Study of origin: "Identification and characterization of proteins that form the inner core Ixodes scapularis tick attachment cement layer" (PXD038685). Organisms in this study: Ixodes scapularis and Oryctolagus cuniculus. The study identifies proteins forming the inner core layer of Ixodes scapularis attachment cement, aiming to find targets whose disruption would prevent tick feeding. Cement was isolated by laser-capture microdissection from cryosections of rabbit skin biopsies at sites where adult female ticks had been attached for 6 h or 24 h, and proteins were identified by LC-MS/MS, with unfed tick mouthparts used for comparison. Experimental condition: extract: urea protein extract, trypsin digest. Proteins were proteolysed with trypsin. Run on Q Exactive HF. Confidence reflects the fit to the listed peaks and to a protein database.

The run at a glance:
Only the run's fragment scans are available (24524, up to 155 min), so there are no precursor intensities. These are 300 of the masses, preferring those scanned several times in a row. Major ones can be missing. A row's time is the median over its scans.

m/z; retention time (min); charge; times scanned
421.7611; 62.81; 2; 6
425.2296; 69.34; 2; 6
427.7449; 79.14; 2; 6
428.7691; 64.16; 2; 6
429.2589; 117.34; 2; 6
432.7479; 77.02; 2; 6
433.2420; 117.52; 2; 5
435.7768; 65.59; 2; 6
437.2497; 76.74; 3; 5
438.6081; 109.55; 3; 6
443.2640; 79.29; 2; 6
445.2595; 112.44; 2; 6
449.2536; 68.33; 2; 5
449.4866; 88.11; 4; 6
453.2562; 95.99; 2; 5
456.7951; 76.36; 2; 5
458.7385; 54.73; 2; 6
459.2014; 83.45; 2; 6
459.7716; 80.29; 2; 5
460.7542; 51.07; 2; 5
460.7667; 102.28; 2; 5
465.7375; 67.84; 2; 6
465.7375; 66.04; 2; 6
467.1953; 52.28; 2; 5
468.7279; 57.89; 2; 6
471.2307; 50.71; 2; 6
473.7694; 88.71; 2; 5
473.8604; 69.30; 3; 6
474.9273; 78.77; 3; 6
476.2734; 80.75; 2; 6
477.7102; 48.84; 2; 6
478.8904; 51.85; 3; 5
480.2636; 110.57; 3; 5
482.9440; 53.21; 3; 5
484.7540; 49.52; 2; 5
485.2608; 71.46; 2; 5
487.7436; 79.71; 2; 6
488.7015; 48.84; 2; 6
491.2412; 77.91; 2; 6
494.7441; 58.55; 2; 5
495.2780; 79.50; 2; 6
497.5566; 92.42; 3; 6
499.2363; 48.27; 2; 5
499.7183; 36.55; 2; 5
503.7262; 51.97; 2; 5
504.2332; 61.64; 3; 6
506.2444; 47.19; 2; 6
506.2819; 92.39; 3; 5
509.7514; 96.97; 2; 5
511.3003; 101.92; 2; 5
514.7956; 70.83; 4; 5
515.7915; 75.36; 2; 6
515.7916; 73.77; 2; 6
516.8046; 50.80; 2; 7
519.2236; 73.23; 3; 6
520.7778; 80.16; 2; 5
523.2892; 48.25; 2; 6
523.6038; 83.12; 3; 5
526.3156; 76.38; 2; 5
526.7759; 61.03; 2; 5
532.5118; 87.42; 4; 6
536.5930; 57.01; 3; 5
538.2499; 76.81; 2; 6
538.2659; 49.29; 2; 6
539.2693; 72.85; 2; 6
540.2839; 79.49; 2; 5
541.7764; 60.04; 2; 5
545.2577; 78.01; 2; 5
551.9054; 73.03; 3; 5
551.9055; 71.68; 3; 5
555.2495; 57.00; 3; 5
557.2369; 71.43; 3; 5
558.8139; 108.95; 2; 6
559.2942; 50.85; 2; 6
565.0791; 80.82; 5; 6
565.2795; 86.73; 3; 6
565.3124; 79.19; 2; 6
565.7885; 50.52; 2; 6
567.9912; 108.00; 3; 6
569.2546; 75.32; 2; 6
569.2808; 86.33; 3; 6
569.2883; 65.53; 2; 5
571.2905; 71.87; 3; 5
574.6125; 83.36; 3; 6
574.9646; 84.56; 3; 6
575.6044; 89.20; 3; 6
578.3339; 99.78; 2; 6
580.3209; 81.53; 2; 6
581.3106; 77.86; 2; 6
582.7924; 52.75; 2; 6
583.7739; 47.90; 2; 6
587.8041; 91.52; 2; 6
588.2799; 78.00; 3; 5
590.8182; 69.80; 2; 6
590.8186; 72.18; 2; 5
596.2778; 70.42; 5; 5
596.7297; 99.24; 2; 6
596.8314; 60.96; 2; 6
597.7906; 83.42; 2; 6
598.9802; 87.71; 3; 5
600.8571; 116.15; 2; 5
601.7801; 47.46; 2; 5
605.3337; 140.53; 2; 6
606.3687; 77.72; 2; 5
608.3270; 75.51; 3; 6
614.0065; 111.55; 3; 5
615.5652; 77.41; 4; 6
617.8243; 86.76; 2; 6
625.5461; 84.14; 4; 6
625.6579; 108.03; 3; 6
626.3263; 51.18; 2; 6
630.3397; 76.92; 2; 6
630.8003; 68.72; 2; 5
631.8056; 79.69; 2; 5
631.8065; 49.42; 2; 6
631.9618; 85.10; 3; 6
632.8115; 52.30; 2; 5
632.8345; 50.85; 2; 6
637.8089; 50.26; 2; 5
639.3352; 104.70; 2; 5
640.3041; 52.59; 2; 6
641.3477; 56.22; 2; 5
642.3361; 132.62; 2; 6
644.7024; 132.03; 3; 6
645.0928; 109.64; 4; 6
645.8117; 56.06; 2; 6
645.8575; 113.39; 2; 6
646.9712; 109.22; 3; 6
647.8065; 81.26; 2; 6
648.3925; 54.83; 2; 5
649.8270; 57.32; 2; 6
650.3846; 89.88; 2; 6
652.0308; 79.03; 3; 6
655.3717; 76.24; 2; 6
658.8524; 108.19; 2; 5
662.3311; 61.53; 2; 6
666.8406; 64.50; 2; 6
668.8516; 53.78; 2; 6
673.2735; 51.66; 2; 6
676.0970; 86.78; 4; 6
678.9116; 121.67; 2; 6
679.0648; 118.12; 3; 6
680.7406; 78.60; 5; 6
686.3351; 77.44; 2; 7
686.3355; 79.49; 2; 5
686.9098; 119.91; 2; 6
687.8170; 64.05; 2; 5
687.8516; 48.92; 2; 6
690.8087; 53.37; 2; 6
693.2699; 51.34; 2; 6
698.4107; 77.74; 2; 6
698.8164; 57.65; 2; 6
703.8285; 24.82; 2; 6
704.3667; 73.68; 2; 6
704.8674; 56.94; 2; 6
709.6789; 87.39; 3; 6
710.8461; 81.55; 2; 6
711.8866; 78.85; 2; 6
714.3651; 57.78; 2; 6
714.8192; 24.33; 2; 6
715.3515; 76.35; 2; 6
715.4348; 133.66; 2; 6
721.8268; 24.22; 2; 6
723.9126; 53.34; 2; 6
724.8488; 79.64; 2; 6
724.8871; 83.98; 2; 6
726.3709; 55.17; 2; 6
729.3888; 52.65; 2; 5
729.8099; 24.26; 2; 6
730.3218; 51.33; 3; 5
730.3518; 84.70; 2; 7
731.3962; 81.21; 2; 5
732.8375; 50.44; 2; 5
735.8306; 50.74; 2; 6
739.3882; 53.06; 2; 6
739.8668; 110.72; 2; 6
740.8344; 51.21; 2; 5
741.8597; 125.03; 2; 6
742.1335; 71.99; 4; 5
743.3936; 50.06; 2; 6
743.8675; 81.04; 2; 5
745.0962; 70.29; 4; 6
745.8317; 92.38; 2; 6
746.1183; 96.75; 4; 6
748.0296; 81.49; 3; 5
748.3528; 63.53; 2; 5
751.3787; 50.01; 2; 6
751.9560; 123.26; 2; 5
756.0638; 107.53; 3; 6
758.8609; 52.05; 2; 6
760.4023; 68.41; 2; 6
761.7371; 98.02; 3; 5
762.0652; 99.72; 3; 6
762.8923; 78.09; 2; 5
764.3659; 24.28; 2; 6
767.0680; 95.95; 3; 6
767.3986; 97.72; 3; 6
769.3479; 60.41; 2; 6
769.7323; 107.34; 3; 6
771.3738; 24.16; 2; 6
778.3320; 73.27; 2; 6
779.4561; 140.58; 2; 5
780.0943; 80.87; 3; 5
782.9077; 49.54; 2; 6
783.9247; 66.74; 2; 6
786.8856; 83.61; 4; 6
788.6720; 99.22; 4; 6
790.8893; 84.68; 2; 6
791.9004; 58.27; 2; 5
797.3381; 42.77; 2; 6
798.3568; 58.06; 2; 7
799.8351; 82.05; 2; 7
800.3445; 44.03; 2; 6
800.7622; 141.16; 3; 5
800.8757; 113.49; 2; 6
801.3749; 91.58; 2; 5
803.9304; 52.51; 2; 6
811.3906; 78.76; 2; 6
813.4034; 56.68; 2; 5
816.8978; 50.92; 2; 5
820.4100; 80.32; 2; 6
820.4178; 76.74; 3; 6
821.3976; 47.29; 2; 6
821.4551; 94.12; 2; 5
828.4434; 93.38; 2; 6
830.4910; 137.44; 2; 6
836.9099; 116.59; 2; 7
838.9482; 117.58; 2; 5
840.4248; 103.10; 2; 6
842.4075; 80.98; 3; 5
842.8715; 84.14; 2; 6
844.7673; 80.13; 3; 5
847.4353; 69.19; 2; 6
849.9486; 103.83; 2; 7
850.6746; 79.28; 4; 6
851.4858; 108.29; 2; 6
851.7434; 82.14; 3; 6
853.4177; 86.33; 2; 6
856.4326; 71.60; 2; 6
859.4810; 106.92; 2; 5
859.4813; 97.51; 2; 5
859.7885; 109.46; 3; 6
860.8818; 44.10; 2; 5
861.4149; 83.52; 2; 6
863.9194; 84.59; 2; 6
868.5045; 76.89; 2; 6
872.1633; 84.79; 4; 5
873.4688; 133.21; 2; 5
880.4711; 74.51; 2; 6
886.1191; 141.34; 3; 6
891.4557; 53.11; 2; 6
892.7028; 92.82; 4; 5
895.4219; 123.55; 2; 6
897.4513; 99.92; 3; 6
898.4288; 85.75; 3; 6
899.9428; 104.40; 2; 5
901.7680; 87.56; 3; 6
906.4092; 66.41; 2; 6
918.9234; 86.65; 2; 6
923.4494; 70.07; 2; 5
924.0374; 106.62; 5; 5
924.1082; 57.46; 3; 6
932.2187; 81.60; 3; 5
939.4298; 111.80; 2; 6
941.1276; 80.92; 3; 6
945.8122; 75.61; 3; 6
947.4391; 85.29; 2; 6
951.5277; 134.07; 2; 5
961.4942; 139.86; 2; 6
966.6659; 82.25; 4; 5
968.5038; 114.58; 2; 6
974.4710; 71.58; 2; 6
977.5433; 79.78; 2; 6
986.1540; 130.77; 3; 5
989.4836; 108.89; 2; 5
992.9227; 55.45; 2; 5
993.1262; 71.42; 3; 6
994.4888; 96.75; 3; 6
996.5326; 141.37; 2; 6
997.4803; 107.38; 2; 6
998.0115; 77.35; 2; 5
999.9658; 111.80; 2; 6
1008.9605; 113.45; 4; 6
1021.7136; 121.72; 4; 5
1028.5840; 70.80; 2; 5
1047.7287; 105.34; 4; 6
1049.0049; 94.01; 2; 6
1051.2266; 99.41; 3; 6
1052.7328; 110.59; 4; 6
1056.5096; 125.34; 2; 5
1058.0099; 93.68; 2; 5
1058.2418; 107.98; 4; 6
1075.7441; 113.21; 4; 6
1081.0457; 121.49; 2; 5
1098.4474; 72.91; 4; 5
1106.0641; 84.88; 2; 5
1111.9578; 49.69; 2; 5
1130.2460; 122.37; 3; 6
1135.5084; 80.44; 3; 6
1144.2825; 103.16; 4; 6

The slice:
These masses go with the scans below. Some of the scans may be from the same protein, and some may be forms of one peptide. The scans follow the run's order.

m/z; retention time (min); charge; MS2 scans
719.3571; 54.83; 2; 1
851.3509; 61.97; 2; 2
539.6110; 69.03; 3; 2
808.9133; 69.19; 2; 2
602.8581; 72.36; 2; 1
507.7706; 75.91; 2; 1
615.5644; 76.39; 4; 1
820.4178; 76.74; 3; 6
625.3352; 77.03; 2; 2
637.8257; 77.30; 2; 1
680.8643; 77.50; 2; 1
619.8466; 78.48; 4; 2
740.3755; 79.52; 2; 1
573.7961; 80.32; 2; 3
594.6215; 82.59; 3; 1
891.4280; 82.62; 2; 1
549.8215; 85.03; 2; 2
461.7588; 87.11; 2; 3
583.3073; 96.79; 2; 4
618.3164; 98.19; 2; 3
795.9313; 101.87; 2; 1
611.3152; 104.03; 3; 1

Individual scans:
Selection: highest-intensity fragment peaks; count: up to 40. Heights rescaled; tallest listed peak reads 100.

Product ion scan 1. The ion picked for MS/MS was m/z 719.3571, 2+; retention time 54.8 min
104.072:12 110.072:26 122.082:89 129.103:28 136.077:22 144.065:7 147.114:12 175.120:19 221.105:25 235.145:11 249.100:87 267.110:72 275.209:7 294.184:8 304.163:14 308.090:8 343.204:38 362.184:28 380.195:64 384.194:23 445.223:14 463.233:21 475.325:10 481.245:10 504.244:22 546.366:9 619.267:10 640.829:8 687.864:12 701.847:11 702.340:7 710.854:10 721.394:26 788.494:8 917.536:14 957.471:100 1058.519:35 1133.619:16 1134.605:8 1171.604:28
Interpreted peaks:
y1 +R 175.120
y2 +E 304.163
y4 +AE 504.244
y5 +D 619.267
y8 +PQI 957.471
y9 +T 1058.519
y10 +L 1171.604
b2 +EH 267.110
b3 +L 380.195
b4 +T 481.245
b2-H2O 249.100
b3-H2O 362.184
b4-H2O 463.233
imm H 110.072
Top hit: EHLTPQIDAEER
ID confidence: 0.99

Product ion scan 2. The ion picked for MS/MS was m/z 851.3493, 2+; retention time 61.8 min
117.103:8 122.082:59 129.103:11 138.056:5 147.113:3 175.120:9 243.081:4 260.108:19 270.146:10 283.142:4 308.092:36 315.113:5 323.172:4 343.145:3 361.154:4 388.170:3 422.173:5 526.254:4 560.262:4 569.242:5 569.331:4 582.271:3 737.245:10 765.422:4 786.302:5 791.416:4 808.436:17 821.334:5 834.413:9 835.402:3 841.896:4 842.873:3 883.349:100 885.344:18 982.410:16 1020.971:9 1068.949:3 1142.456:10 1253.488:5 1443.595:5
Interpreted peaks:
y1 +K 147.113
y3 +C[Carbamidomethyl]D 422.173
y4 +F 569.242
y6 +GC[Carbamidomethyl] 786.302
y7 +P 883.349
y8 +V 982.410
y9 +C[Carbamidomethyl] 1142.456
b2 +VC[Carbamidomethyl] 260.108
b3 +T 361.154
y1-H2O 129.103
y10-NH3 1253.488
b3-H2O 343.145
int. PGC[Carbamidomethyl] 315.113
int. QC[Carbamidomethyl]V 388.170
int. PGC[Carbamidomethyl]FC[Carbamidomethyl]D 737.245
Top hit: VC[Carbamidomethyl]TAQC[Carbamidomethyl]VPGC[Carbamidomethyl]FC[Carbamidomethyl]DK
ID confidence: 0.99

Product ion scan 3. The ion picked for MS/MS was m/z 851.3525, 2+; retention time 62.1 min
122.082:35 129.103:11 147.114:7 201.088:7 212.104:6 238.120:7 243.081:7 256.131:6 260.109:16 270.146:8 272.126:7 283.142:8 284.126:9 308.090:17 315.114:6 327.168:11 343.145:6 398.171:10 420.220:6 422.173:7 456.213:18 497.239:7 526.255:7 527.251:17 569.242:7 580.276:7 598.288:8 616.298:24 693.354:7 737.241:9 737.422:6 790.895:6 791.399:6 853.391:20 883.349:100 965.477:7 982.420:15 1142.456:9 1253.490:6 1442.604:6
The same precursor as scan 2 and at about the same time. The peaks in common include scan 2's b2, y1, y3, y4, y7, y8 and y9.
Interpreted peaks:
y1 +K 147.114
y3 +C[Carbamidomethyl]D 422.173
y4 +F 569.242
y7 +PGC[Carbamidomethyl] 883.349
y8 +V 982.420
y9 +C[Carbamidomethyl] 1142.456
y12 +TAQ 1442.604
b2 +VC[Carbamidomethyl] 260.109
y1-H2O 129.103
y10-NH3 1253.490
b3-H2O 343.145
int. PGC[Carbamidomethyl] 315.114
int. PGC[Carbamidomethyl]FC[Carbamidomethyl]D 737.241
Top hit: VC[Carbamidomethyl]TAQC[Carbamidomethyl]VPGC[Carbamidomethyl]FC[Carbamidomethyl]DK
ID confidence: 0.99

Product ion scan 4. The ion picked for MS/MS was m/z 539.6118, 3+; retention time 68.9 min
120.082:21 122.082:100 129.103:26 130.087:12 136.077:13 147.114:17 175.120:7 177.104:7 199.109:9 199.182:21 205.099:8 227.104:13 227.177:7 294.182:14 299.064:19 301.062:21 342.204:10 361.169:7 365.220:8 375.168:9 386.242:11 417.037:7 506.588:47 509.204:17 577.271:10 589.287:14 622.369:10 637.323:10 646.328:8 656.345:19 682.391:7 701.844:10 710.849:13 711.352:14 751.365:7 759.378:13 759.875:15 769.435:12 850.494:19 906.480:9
Interpreted peaks:
y1 +K 147.114
y2 +F 294.182
y3 +A 365.220
y5 +YQ 656.345
y6 +L 769.435
y7 +H 906.480
y10²⁺ +EQQ 646.328
y11²⁺ +E 710.849
y12²⁺ +P 759.378
y12³⁺ 506.588
y1-H2O 129.103
y1-NH3 130.087
y10-H2O²⁺ 637.323
y11-H2O²⁺ 701.844
imm F 120.082
imm Y 136.077
y11²⁺ 13C 711.352
y12²⁺ 13C 759.875
Top hit: VPEEQQHLYQAFK
ID confidence: 0.99

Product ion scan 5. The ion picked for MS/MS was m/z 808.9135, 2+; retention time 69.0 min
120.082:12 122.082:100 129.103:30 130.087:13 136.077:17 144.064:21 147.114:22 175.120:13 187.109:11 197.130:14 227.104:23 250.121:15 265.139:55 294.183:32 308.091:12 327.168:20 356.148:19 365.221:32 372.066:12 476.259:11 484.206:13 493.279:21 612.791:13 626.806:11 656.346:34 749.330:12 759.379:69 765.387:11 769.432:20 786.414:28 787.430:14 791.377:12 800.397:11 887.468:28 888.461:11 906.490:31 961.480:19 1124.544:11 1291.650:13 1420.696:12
Same neutral mass as scan 4, at another charge and at about the same time. Recurring here: that scan's y1, y2, y3, y5, y6, y7 and y12²⁺.
Interpreted peaks:
y1 +K 147.114
y2 +F 294.183
y3 +A 365.221
y4 +Q 493.279
y5 +Y 656.346
y6 +L 769.432
y7 +H 906.490
y10 +EQQ 1291.650
y11 +E 1420.696
y12²⁺ +P 759.379
b2 +VP 197.130
b8 961.480
b9 +Y 1124.544
b10²⁺ +Q 626.806
y1-H2O 129.103
y1-NH3 130.087
y4-NH3 476.259
precursor-NH3²⁺ 800.397
int. PE 227.104
int. PEE 356.148
int. PEEQ 484.206
int. PEEQQH 749.330
imm F 120.082
imm Y 136.077
Top hit: VPEEQQHLYQAFK
ID confidence: 0.99

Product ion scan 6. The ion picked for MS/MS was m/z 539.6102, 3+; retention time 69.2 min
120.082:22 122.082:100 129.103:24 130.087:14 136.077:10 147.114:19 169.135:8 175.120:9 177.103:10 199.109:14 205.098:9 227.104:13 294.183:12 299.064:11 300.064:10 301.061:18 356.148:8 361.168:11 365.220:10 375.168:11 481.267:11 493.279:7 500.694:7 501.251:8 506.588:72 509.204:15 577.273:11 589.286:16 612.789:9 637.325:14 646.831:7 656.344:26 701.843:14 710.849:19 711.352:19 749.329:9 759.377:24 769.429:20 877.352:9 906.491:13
Same neutral mass as scan 5, at another charge and at about the same time. Shared peaks include that scan's y1, y2, y3, y4, y5, y6, y7 and y12²⁺.
Interpreted peaks:
y1 +K 147.114
y2 +F 294.183
y3 +A 365.220
y4 +Q 493.279
y5 +Y 656.344
y6 +L 769.429
y7 +H 906.491
y11²⁺ 710.849
y12²⁺ +P 759.377
y12³⁺ 506.588
y1-H2O 129.103
y1-NH3 130.087
y10-H2O²⁺ 637.325
y11-H2O²⁺ 701.843
a2 169.135
int. PEE 356.148
int. PEEQQH 749.329
imm F 120.082
imm Y 136.077
y11²⁺ 13C 711.352
Top hit: VPEEQQHLYQAFK
ID confidence: 0.99

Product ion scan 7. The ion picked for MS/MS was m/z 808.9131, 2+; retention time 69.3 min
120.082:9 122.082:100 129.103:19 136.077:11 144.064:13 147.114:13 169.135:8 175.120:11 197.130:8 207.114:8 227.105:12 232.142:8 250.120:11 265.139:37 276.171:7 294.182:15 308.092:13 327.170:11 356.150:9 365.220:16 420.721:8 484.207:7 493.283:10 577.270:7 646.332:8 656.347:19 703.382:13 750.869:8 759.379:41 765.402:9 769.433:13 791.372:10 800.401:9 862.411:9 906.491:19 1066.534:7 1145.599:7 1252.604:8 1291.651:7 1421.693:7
Same precursor as scan 5 and at about the same time. The peaks in common include scan 5's y2, y3, y4, y5, y6, y7, y10 and y12²⁺.
Interpreted peaks:
y1 +K 147.114
y2 +F 294.182
y3 +A 365.220
y4 +Q 493.283
y5 +Y 656.347
y6 +L 769.433
y7 +H 906.491
y10 +EQQ 1291.651
y10²⁺ 646.332
y12²⁺ +PE 759.379
b2 +VP 197.130
b10 1252.604
y1-H2O 129.103
y2-H2O 276.171
y12-NH3²⁺ 750.869
a2 169.135
precursor-NH3²⁺ 800.401
int. PEE 356.150
int. PEEQ 484.207
imm F 120.082
imm Y 136.077
Top hit: VPEEQQHLYQAFK
ID confidence: 0.99

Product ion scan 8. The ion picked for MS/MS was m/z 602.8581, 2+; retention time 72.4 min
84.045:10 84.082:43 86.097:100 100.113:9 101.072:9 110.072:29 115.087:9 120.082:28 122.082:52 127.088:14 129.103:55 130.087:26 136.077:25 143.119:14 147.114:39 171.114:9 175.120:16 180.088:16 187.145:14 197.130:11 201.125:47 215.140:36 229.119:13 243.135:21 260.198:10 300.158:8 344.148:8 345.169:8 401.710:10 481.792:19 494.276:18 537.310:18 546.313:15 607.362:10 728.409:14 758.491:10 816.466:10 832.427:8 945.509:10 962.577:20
Interpreted peaks:
y1 +K 147.114
y2 +L 260.198
y6 758.491
y8 +GF 962.577
y8²⁺ 481.792
y9²⁺ +E 546.313
b2 +IE 243.135
b3 +G 300.158
b7 832.427
b8 +L 945.509
y1-H2O 129.103
y1-NH3 130.087
y9-H2O²⁺ 537.310
a2 215.140
imm E-H2O 84.045
imm K-NH3 84.082
imm L/I 86.097
imm Q 101.072
imm F 120.082
Top hit: IEGFKQELLK
ID confidence: 0.90

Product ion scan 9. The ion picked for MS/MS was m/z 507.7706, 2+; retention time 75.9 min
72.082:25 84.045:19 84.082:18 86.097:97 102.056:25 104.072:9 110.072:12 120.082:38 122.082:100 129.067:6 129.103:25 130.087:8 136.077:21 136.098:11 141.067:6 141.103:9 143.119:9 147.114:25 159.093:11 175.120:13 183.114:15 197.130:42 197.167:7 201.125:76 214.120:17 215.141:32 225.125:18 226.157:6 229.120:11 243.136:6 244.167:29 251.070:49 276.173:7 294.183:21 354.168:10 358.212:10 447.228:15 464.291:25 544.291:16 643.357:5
Interpreted peaks:
y1 +K 147.114
y2 +P 244.167
y3 +N 358.212
y4 +W 544.291
y5 +V 643.357
b2 +EL 243.136
y1-H2O 129.103
y1-NH3 130.087
y2-H2O 226.157
b2-H2O 225.125
b3-H2O 354.168
a1 102.056
a2 215.141
imm V 72.082
imm E-H2O 84.045
imm K-NH3 84.082
imm L/I 86.097
imm W 159.093
Top hit: ELEVWNPK
ID confidence: 0.99

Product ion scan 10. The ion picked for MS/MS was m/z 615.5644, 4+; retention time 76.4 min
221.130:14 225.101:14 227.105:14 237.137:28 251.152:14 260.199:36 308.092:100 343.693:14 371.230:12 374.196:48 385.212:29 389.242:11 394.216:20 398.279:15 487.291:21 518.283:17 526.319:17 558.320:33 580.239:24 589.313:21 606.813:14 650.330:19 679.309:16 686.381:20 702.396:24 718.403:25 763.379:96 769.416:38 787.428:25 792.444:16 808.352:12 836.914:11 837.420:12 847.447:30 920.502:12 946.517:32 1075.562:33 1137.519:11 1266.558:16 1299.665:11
Interpreted peaks:
y2 +LK 260.199
y3 +E 389.242
y4 +E 518.283
y6 +SL 718.403
y7 +E 847.447
y8 +V 946.517
y9 +E 1075.562
y10²⁺ +H 606.813
y11²⁺ +S 650.330
y13²⁺ +PE 763.379
y14²⁺ +F 836.914
b2 +VH 237.137
b3 +H 374.196
b5 +IA 558.320
b6 +Q 686.381
b6²⁺ 343.693
b7 +T 787.428
b7²⁺ 394.216
y3-H2O 371.230
b7-H2O 769.416
b7-H2O²⁺ 385.212
int. SH 225.101
int. PE 227.105
int. HI 251.152
int. PESHE 580.239
int. PESHEV 679.309
y14²⁺ 13C 837.420
Top hit: VHHIAQTFPESHEVESLEELK
ID confidence: 0.75

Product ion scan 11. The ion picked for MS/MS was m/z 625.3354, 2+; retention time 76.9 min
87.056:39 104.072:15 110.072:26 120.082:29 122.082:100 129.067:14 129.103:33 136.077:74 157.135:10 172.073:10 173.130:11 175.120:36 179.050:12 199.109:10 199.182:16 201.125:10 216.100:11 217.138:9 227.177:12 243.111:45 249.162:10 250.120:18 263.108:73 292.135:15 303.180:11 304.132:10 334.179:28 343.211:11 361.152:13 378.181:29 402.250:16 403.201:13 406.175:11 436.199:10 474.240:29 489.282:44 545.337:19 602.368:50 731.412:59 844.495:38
Interpreted peaks:
y1 +R 175.120
y2 +Q 303.180
y3 +V 402.250
y4 +S 489.282
y5 +L 602.368
y6 +E 731.412
y7 +L 844.495
b2 +AG 129.067
b3 +N 243.111
b4 +Y 406.175
a4 378.181
imm N 87.056
imm Y 136.077
Top hit: AGNYLELSVQR
ID confidence: 0.99

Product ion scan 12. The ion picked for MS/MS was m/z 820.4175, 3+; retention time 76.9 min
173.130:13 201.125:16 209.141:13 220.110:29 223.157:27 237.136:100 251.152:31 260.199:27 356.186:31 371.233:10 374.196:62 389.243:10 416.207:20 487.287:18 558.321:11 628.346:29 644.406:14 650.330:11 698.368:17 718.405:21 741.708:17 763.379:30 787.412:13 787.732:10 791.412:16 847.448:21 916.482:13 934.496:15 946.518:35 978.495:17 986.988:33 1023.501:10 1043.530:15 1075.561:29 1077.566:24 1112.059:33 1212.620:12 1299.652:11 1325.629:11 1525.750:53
Interpreted peaks:
y2 +LK 260.199
y3 +E 389.243
y6 +SLE 718.405
y7 +E 847.448
y8 +V 946.518
y9 +E 1075.561
y10 +H 1212.620
y11 +S 1299.652
y11²⁺ 650.330
y13 +PE 1525.750
y13²⁺ 763.379
y17²⁺ 986.988
y18²⁺ +I 1043.530
y19²⁺ +H 1112.059
y19³⁺ 741.708
b2 +VH 237.136
b3 +H 374.196
b4 +I 487.287
b5 +A 558.321
b8 +QTF 934.496
y3-H2O 371.233
b3-H2O 356.186
b8-H2O 916.482
a2 209.141
int. SL-CO 173.130
int. SL 201.125
int. HI-CO 223.157
int. HI 251.152
Top hit: VHHIAQTFPESHEVESLEELK
ID confidence: 0.75

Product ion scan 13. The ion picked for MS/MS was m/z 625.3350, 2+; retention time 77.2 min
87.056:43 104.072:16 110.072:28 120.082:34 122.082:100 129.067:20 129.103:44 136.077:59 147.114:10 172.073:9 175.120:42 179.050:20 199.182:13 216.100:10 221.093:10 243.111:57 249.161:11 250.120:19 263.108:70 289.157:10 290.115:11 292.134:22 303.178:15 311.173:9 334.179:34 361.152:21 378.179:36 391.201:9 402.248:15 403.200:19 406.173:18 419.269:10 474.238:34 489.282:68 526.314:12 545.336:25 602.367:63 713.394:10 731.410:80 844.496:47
Same precursor as scan 11 and at about the same time. Recurring here: that scan's b4, y1, y2, y3, y4, y5, y6 and y7.
Interpreted peaks:
y1 +R 175.120
y2 +Q 303.178
y3 +V 402.248
y4 +S 489.282
y5 +L 602.367
y6 +E 731.410
y7 +L 844.496
b2 +AG 129.067
b3 +N 243.111
b4 +Y 406.173
y6-H2O 713.394
a4 378.179
int. GN 172.073
int. NYL 391.201
imm N 87.056
imm Y 136.077
Top hit: AGNYLELSVQR
ID confidence: 0.99

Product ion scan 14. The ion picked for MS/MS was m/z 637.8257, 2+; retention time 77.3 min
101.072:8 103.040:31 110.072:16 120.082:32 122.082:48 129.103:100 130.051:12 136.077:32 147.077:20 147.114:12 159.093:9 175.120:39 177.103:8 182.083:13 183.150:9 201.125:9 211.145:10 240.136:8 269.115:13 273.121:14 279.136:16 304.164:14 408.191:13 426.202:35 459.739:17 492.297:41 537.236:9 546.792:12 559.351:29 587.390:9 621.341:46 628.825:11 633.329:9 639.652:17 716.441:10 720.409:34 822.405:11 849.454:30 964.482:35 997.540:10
Interpreted peaks:
y1 +R 175.120
y4 +GFI 492.297
y5 +E 621.341
y6 +V 720.409
y7 +E 849.454
y8 +D 964.482
y9²⁺ +K 546.792
b4 426.202
b4-H2O 408.191
b5-H2O 537.236
precursor-H2O²⁺ 628.825
imm Q 101.072
imm F 120.082
Top hit: [Gln->pyro-Glu]-QAKDEVEGFIR
ID confidence: 0.99

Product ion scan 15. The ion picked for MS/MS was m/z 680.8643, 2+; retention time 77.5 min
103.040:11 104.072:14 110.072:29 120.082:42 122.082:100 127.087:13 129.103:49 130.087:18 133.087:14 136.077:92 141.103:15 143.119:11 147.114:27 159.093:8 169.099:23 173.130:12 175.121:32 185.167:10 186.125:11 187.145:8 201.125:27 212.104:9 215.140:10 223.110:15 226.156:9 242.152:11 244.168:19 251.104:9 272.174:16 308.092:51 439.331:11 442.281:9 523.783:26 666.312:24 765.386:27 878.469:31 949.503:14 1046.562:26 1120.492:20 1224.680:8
Interpreted peaks:
y1 +K 147.114
y5 666.312
y6 +V 765.386
y7 +L 878.469
y8 +A 949.503
y9 +P 1046.562
y9²⁺ 523.783
b2 +LS 201.125
y1-H2O 129.103
y1-NH3 130.087
a2 173.130
imm F 120.082
Top hit: LSNPALVDQFEK
ID confidence: 0.99

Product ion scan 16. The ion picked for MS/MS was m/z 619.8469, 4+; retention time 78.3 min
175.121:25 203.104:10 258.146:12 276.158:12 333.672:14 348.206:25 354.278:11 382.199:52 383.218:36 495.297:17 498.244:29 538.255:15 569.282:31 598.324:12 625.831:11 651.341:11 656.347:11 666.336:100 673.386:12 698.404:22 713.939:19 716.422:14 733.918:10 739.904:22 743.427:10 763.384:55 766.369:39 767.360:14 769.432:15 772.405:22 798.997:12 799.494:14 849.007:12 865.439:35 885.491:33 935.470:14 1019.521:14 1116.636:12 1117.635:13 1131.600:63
Interpreted peaks:
y1 +R 175.121
y3 +AH 383.218
y4 +D 498.244
y5 +A 569.282
y6 +P 666.336
y6²⁺ 333.672
y7 +P 763.384
y7²⁺ 382.199
y9 +TA 935.470
y11 +PV 1131.600
y14²⁺ +PLH 739.904
b5 495.297
b8 +YGG 772.405
b9 +L 885.491
b13²⁺ 673.386
y12-H2O²⁺ 625.831
int. PLH 348.206
Top hit: KTPPAYGGLIPLHPVTAPPADAHR
ID confidence: 0.99

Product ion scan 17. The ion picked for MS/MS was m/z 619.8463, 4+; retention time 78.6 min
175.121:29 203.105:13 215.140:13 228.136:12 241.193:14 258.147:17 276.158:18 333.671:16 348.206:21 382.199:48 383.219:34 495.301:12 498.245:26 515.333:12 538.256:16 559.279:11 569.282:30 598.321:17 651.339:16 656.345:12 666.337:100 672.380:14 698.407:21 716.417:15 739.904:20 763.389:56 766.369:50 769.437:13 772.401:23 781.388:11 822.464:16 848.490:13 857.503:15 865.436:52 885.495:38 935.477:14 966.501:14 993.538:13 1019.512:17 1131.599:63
The same precursor as scan 16 and at about the same time. The peaks in common include that scan's y5, y6, y6²⁺, y7, y7²⁺, y9, y11 and y14²⁺.
Interpreted peaks:
y1 +R 175.121
y3 +AH 383.219
y4 +D 498.245
y5 +A 569.282
y6 +P 666.337
y6²⁺ 333.671
y7 +P 763.389
y7²⁺ 382.199
y9 +TA 935.477
y11 +PV 1131.599
y14²⁺ +PLH 739.904
b5 495.301
b8 +YGG 772.401
b9 +L 885.495
b17²⁺ 857.503
b17-H2O²⁺ 848.490
int. GGL 228.136
int. PLH 348.206
Top hit: KTPPAYGGLIPLHPVTAPPADAHR
ID confidence: 0.99

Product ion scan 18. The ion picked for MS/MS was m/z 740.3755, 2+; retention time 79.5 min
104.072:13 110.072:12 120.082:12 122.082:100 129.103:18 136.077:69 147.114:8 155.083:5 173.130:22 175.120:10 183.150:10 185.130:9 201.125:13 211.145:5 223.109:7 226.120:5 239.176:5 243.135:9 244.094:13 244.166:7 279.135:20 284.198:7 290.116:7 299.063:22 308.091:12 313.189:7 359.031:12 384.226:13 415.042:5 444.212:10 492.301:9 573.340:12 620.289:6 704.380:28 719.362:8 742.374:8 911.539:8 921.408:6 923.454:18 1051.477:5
Interpreted peaks:
y1 +K 147.114
y5 620.289
y6 +V 719.362
y8 +GF 923.454
b2 +SL 201.125
b4 +QD 444.212
y1-H2O 129.103
a2 173.130
imm F 120.082
Top hit: SLQDIGFVEEQSK
ID confidence: 0.99

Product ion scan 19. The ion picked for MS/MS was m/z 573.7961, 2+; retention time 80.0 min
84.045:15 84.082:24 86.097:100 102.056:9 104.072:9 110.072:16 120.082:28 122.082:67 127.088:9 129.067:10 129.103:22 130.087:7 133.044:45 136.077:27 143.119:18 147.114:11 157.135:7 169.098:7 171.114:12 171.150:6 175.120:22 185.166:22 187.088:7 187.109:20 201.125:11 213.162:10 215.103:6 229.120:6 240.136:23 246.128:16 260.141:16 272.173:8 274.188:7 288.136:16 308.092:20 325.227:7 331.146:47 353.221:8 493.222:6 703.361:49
Interpreted peaks:
y1 +R 175.120
y4 +SAC[Carbamidomethyl] 493.222
y6 +PL 703.361
b2 +GL 171.114
b3 +C[Carbamidomethyl] 331.146
a2 143.119
imm L/I 86.097
imm C(cam) 133.044
Top hit: GLC[Carbamidomethyl]IPLSAC[Carbamidomethyl]R
ID confidence: 0.99

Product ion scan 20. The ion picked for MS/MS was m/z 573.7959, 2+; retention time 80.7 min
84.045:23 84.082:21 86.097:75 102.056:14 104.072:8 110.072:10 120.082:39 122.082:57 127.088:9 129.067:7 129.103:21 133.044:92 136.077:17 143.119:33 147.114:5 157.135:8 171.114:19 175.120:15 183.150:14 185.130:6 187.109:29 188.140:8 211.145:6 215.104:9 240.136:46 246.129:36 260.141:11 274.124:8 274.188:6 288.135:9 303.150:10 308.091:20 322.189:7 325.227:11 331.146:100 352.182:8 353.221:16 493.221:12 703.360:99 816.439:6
Same precursor as scan 19. The peaks in common include that scan's b2, b3, y1, y4 and y6.
Interpreted peaks:
y1 +R 175.120
y4 +SAC[Carbamidomethyl] 493.221
y6 +PL 703.360
y6²⁺ 352.182
y7 +I 816.439
b2 +GL 171.114
b3 +C[Carbamidomethyl] 331.146
a2 143.119
a3 303.150
imm L/I 86.097
imm C(cam) 133.044
Top hit: GLC[Carbamidomethyl]IPLSAC[Carbamidomethyl]R
ID confidence: 0.99

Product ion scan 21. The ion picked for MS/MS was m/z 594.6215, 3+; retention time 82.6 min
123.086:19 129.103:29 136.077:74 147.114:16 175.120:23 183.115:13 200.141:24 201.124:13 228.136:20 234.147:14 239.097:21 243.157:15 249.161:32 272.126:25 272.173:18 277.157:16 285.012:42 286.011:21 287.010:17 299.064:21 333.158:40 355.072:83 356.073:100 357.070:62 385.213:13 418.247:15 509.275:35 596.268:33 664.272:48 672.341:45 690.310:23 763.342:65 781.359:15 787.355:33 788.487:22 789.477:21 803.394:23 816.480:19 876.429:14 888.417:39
Interpreted peaks:
y1 +K 147.114
y2 +S 234.147
y4 +FQ 509.275
y5 +Y 672.341
y7 +TD 888.417
b7 781.359
y1-H2O 129.103
b6-H2O 664.272
b7-H2O 763.342
b8-H2O 876.429
imm Y 136.077
Top hit: ETQAHDVLTDYFQSK
ID confidence: 0.99

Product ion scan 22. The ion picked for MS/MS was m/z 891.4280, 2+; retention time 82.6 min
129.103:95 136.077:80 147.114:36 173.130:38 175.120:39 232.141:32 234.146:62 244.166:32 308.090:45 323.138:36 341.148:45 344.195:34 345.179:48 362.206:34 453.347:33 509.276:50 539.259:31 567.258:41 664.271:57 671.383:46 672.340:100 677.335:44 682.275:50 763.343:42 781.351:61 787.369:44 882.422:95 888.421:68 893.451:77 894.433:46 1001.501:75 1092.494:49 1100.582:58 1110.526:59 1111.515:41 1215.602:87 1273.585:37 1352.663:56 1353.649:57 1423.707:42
Same neutral mass as scan 21, in a different charge state and at about the same time. The peaks in common include scan 21's b7, y1, y2, y4, y5 and y7.
Interpreted peaks:
y1 +K 147.114
y2 +S 234.146
y3 +Q 362.206
y4 +F 509.276
y5 +Y 672.340
y6 +D 787.369
y7 +T 888.421
y8 +L 1001.501
y9 +V 1100.582
y10 +D 1215.602
y11 +H 1352.663
y12 +A 1423.707
b5 567.258
b6 +D 682.275
b7 +V 781.351
b8 +L 894.433
b10 +TD 1110.526
b11 +Y 1273.585
y1-H2O 129.103
y3-H2O 344.195
y3-NH3 345.179
b3-H2O 341.148
b6-H2O 664.271
b7-H2O 763.343
b10-H2O 1092.494
a5 539.259
precursor-H2O²⁺ 882.422
imm Y 136.077
Top hit: ETQAHDVLTDYFQSK
ID confidence: 0.99

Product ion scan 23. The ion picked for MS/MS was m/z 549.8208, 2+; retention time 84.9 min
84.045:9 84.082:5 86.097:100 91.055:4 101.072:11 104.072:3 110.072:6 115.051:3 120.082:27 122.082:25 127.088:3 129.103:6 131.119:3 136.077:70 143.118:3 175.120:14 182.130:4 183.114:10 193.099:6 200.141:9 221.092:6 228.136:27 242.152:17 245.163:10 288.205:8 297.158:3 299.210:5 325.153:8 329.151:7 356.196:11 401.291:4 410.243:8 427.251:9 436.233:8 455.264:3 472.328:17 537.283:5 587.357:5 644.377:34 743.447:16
Interpreted peaks:
y1 +R 175.120
y2 +L 288.205
y3 +L 401.291
y4 +A 472.328
y5 +D 587.357
y6 +G 644.377
y7 +V 743.447
b2 +GG 115.051
b3 +L 228.136
b4 +Q 356.196
b5 +V 455.264
y8-H2O²⁺ 427.251
a3 200.141
int. LQ 242.152
imm Q-NH3 84.045
imm L/I 86.097
imm Q 101.072
Top hit: GGLQVGDALLR
ID confidence: 0.99

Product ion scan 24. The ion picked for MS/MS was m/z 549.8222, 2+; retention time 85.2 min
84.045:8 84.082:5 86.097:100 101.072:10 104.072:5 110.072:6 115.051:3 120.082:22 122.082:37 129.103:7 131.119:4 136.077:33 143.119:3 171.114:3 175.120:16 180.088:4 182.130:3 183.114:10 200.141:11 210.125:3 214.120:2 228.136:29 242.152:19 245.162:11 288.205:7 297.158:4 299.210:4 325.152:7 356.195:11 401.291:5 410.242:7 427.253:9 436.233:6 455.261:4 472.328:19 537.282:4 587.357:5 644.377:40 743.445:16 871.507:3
Same precursor as scan 23 and at about the same time. Shared peaks include scan 23's b5, y1, y2, y3, y4, y5, y6 and y7.
Interpreted peaks:
y1 +R 175.120
y2 +L 288.205
y3 +L 401.291
y4 +A 472.328
y5 +D 587.357
y6 +G 644.377
y7 +V 743.445
y8 +Q 871.507
b2 +GG 115.051
b3 +L 228.136
b4 +Q 356.195
b5 +V 455.261
y8-H2O²⁺ 427.253
b3-H2O 210.125
a3 200.141
int. GL-CO 143.119
int. GL 171.114
int. LQ 242.152
imm Q-NH3 84.045
imm L/I 86.097
imm Q 101.072
Top hit: GGLQVGDALLR
ID confidence: 0.99

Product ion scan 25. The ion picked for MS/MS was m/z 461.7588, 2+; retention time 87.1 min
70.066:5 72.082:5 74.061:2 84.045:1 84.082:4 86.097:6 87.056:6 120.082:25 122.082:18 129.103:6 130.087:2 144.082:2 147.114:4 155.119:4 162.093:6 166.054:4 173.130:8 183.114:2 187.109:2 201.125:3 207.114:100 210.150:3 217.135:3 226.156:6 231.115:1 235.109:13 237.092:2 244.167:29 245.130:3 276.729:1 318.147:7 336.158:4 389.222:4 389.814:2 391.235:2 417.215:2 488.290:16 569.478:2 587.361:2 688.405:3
Interpreted peaks:
y1 +K 147.114
y2 +P 244.167
y3 +F 391.235
y4 +P 488.290
y5 +V 587.361
y6 +T 688.405
b2 +SF 235.109
b3 +T 336.158
y1-H2O 129.103
y1-NH3 130.087
y2-H2O 226.156
b3-H2O 318.147
b4-H2O 417.215
a2 207.114
int. TV-CO 173.130
int. TV-H2O 183.114
int. TV 201.125
int. PF-CO 217.135
int. PF 245.130
imm P 70.066
imm V 72.082
imm T 74.061
imm K-NH3 84.082
imm F 120.082
Top hit: SFTVPFPK
ID confidence: 0.99

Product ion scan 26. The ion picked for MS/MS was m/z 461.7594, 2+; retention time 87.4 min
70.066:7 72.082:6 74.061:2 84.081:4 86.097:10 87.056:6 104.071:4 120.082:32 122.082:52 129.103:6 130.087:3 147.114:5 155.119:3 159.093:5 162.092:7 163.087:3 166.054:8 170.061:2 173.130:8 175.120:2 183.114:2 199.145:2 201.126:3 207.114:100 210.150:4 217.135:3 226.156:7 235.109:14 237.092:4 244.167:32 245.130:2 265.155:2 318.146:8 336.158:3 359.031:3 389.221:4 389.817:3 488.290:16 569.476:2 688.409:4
Same precursor as scan 25 and at about the same time. Recurring here: scan 25's b2, b3, y1, y2, y4 and y6.
Interpreted peaks:
y1 +K 147.114
y2 +P 244.167
y4 +PF 488.290
y6 +TV 688.409
b2 +SF 235.109
b3 +T 336.158
y1-H2O 129.103
y1-NH3 130.087
y2-H2O 226.156
b3-H2O 318.146
a2 207.114
int. TV-CO 173.130
int. TV-H2O 183.114
int. TV 201.126
int. PF-CO 217.135
int. PF 245.130
imm P 70.066
imm V 72.082
imm T 74.061
imm K-NH3 84.081
imm F 120.082
Top hit: SFTVPFPK
ID confidence: 0.99

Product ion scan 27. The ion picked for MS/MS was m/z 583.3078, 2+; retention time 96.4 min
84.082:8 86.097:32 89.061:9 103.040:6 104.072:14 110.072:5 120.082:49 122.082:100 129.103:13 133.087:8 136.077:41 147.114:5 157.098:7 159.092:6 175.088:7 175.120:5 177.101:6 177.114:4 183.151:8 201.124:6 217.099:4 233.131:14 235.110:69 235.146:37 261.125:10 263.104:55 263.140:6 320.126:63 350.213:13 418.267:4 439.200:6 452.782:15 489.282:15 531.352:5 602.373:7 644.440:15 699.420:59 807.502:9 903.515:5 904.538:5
Interpreted peaks:
y1 +R 175.120
y4 +SVQ 489.282
y6 +PL 699.420
y6²⁺ 350.213
y8 +GF 903.515
b2 +DF 263.104
b3 +G 320.126
a2 235.110
int. LS 201.124
imm L/I 86.097
imm F 120.082
Top hit: DFGFPLSVQR
ID confidence: 0.99

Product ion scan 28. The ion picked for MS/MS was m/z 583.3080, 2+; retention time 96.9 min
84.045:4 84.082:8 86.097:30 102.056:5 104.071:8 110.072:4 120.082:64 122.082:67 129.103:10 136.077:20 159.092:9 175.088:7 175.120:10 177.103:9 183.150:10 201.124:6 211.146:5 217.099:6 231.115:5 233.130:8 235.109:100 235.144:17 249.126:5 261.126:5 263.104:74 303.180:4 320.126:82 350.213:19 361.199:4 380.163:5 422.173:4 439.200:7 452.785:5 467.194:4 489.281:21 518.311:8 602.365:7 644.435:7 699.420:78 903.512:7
Same precursor as scan 27. Recurring here: scan 27's b2, b3, y1, y4, y6, y6²⁺ and y8.
Interpreted peaks:
y1 +R 175.120
y2 +Q 303.180
y4 +SV 489.281
y5 +L 602.365
y6 +P 699.420
y6²⁺ 350.213
y8 +GF 903.512
b2 +DF 263.104
b3 +G 320.126
b4 +F 467.194
a2 235.109
a4 439.200
int. PL-CO 183.150
int. LS 201.124
int. PL 211.146
imm Q-NH3 84.045
imm L/I 86.097
imm F 120.082
Top hit: DFGFPLSVQR
ID confidence: 0.99

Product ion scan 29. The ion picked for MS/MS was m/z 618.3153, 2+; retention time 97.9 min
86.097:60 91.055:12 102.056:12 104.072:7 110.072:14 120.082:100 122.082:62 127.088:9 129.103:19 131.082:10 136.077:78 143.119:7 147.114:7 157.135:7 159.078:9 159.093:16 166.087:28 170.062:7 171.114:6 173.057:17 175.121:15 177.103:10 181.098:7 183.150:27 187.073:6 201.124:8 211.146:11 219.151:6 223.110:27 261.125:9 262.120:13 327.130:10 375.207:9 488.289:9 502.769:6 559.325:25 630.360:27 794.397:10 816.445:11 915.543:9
Interpreted peaks:
y1 +R 175.121
y3 +AE 375.207
y4 +L 488.289
y5 +A 559.325
y6 +A 630.360
y7 +W 816.445
b2 +SA 159.078
a2 131.082
imm L/I 86.097
imm E 102.056
imm F 120.082
imm W 159.093
Top hit: SAFNWAALAER
ID confidence: 0.99

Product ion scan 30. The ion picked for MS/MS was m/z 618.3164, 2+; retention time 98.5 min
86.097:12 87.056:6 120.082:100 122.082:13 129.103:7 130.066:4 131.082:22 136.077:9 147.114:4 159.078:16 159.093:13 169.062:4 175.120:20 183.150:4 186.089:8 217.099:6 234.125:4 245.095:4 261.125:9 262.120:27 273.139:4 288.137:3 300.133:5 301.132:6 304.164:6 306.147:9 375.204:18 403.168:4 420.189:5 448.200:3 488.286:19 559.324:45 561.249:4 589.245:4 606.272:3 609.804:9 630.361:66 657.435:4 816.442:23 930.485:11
Same precursor as scan 29. The peaks in common include that scan's b2, y1, y3, y4, y5, y6 and y7.
Interpreted peaks:
y1 +R 175.120
y2 +E 304.164
y3 +A 375.204
y4 +L 488.286
y5 +A 559.324
y6 +A 630.361
y7 +W 816.442
y8 +N 930.485
b2 +SA 159.078
b3 +F 306.147
b4 +N 420.189
b5 +W 606.272
b3-H2O 288.137
b4-NH3 403.168
b5-NH3 589.245
a2 131.082
precursor-NH3²⁺ 609.804
int. FN-CO 234.125
int. FN 262.120
int. NW-CO 273.139
int. NW 301.132
int. FNW 448.200
imm L/I 86.097
imm N 87.056
imm F 120.082
imm W 159.093
Top hit: SAFNWAALAER
ID confidence: 0.99

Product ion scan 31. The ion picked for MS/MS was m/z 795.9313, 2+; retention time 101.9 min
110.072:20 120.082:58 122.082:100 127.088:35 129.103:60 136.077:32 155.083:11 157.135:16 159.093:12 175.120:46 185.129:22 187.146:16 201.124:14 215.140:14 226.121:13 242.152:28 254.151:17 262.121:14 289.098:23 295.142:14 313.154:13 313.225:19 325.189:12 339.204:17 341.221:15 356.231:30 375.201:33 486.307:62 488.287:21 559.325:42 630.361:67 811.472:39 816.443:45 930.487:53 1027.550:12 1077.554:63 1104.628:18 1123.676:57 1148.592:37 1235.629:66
Against scan 30, this peptide measures about 355.23 Da heavier. Shared peaks include that scan's y1, y3, y4, y5, y6, y7 and y8.
Interpreted peaks:
y1 +R 175.120
y3 +AE 375.201
y4 +L 488.287
y5 +A 559.325
y6 +A 630.361
y7 +W 816.443
y8 +N 930.487
y9 +F 1077.554
y10 +A 1148.592
y11 +S 1235.629
b2 +IA 185.129
b3 +K[Carbamyl] 356.231
b3-NH3 339.204
a2 157.135
int. FN 262.121
imm F 120.082
imm W 159.093
Top hit: IAK[Carbamyl]SAFNWAALAER
ID confidence: 0.90

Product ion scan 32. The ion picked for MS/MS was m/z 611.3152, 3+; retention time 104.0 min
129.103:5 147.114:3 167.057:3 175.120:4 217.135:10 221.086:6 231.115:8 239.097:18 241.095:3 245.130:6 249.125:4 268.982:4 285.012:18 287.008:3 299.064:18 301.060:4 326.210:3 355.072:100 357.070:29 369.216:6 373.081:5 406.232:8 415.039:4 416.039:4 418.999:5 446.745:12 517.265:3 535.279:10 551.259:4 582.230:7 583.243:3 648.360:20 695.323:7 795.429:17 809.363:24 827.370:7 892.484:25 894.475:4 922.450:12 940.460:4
Interpreted peaks:
y1 +K 147.114
y4 +TSA 406.232
y5 +E 535.279
y6 +L 648.360
y7 +F 795.429
y8 +P 892.484
y8²⁺ 446.745
b7 827.370
b8 +I 940.460
y1-H2O 129.103
y5-H2O 517.265
b5-H2O 582.230
b6-H2O 695.323
b7-H2O 809.363
b8-H2O 922.450
a2 249.125
Top hit: EFADHLNIPFLETSAK
ID confidence: 0.90

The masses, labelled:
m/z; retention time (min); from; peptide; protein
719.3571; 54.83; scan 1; EHLTPQIDAEER; ATP synthase subunit d, mitochondrial (Q4PM92)
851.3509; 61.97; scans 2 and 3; VC[Carbamidomethyl]TAQC[Carbamidomethyl]VPGC[Carbamidomethyl]FC[Carbamidomethyl]DK; Secreted protein, putative (B7QP12)
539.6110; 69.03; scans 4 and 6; VPEEQQHLYQAFK; ATP synthase subunit d, mitochondrial (Q4PM92)
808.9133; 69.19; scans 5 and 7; VPEEQQHLYQAFK; ATP synthase subunit d, mitochondrial (Q4PM92)
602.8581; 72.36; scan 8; IEGFKQELLK; ATP synthase subunit d, mitochondrial (Q4PM92)
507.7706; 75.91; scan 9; ELEVWNPK; Secreted protein, putative (B7QP12)
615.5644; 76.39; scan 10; VHHIAQTFPESHEVESLEELK (uncertain); -
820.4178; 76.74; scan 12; VHHIAQTFPESHEVESLEELK (uncertain); -
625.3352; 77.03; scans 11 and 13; AGNYLELSVQR; Putative adaptor protein enigma (A0A4D5RYG3)
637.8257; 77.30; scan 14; [Gln->pyro-Glu]-QAKDEVEGFIR; ATP synthase subunit d, mitochondrial (Q4PM92)
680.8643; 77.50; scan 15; LSNPALVDQFEK; ATP synthase subunit d, mitochondrial (Q4PM92)
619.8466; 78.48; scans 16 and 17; KTPPAYGGLIPLHPVTAPPADAHR; Putative adaptor protein enigma (A0A4D5RYG3)
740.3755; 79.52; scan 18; SLQDIGFVEEQSK; Putative adaptor protein enigma (A0A4D5RYG3)
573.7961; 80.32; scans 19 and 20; GLC[Carbamidomethyl]IPLSAC[Carbamidomethyl]R; Secreted protein, putative (B7QP12)
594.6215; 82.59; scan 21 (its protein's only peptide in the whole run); ETQAHDVLTDYFQSK; 40S ribosomal protein S12 (Q4PM65) (rests on one peptide)
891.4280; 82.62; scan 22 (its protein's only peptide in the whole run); ETQAHDVLTDYFQSK; 40S ribosomal protein S12 (Q4PM65) (rests on one peptide)
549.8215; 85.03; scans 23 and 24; GGLQVGDALLR; Putative adaptor protein enigma (A0A4D5RYG3)
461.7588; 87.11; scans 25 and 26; SFTVPFPK; ATP synthase subunit d, mitochondrial (Q4PM92)
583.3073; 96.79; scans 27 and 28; DFGFPLSVQR; Putative adaptor protein enigma (A0A4D5RYG3)
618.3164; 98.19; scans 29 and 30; SAFNWAALAER; ATP synthase subunit d, mitochondrial (Q4PM92)
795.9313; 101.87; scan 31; IAK[Carbamyl]SAFNWAALAER; ATP synthase subunit d, mitochondrial (Q4PM92)
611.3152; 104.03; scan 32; EFADHLNIPFLETSAK; Putative ras-related protein rab-1a (A0A4D5RBA2)

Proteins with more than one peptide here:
- Scans 1, 4, 5, 6, 7, 8, 14, 15, 25, 26, 29, 30 and 31: 8 peptides of ATP synthase subunit d, mitochondrial (Q4PM92). These scans cover residues 6-32, 61-72, 76-106 and 112-121 of its 172 residues.
- Scans 2, 3, 9, 19 and 20: 3 peptides of Secreted protein, putative (IscW_ISCW015500, B7QP12). These scans cover residues 59-66, 155-168 and 176-185 of its 212 residues.
- Scans 11, 13, 16, 17, 18, 23, 24, 27 and 28: 5 peptides of Putative adaptor protein enigma (A0A4D5RYG3). These scans cover residues 27-36, 46-56, 77-87, 470-493 and 589-601 of its 729 residues.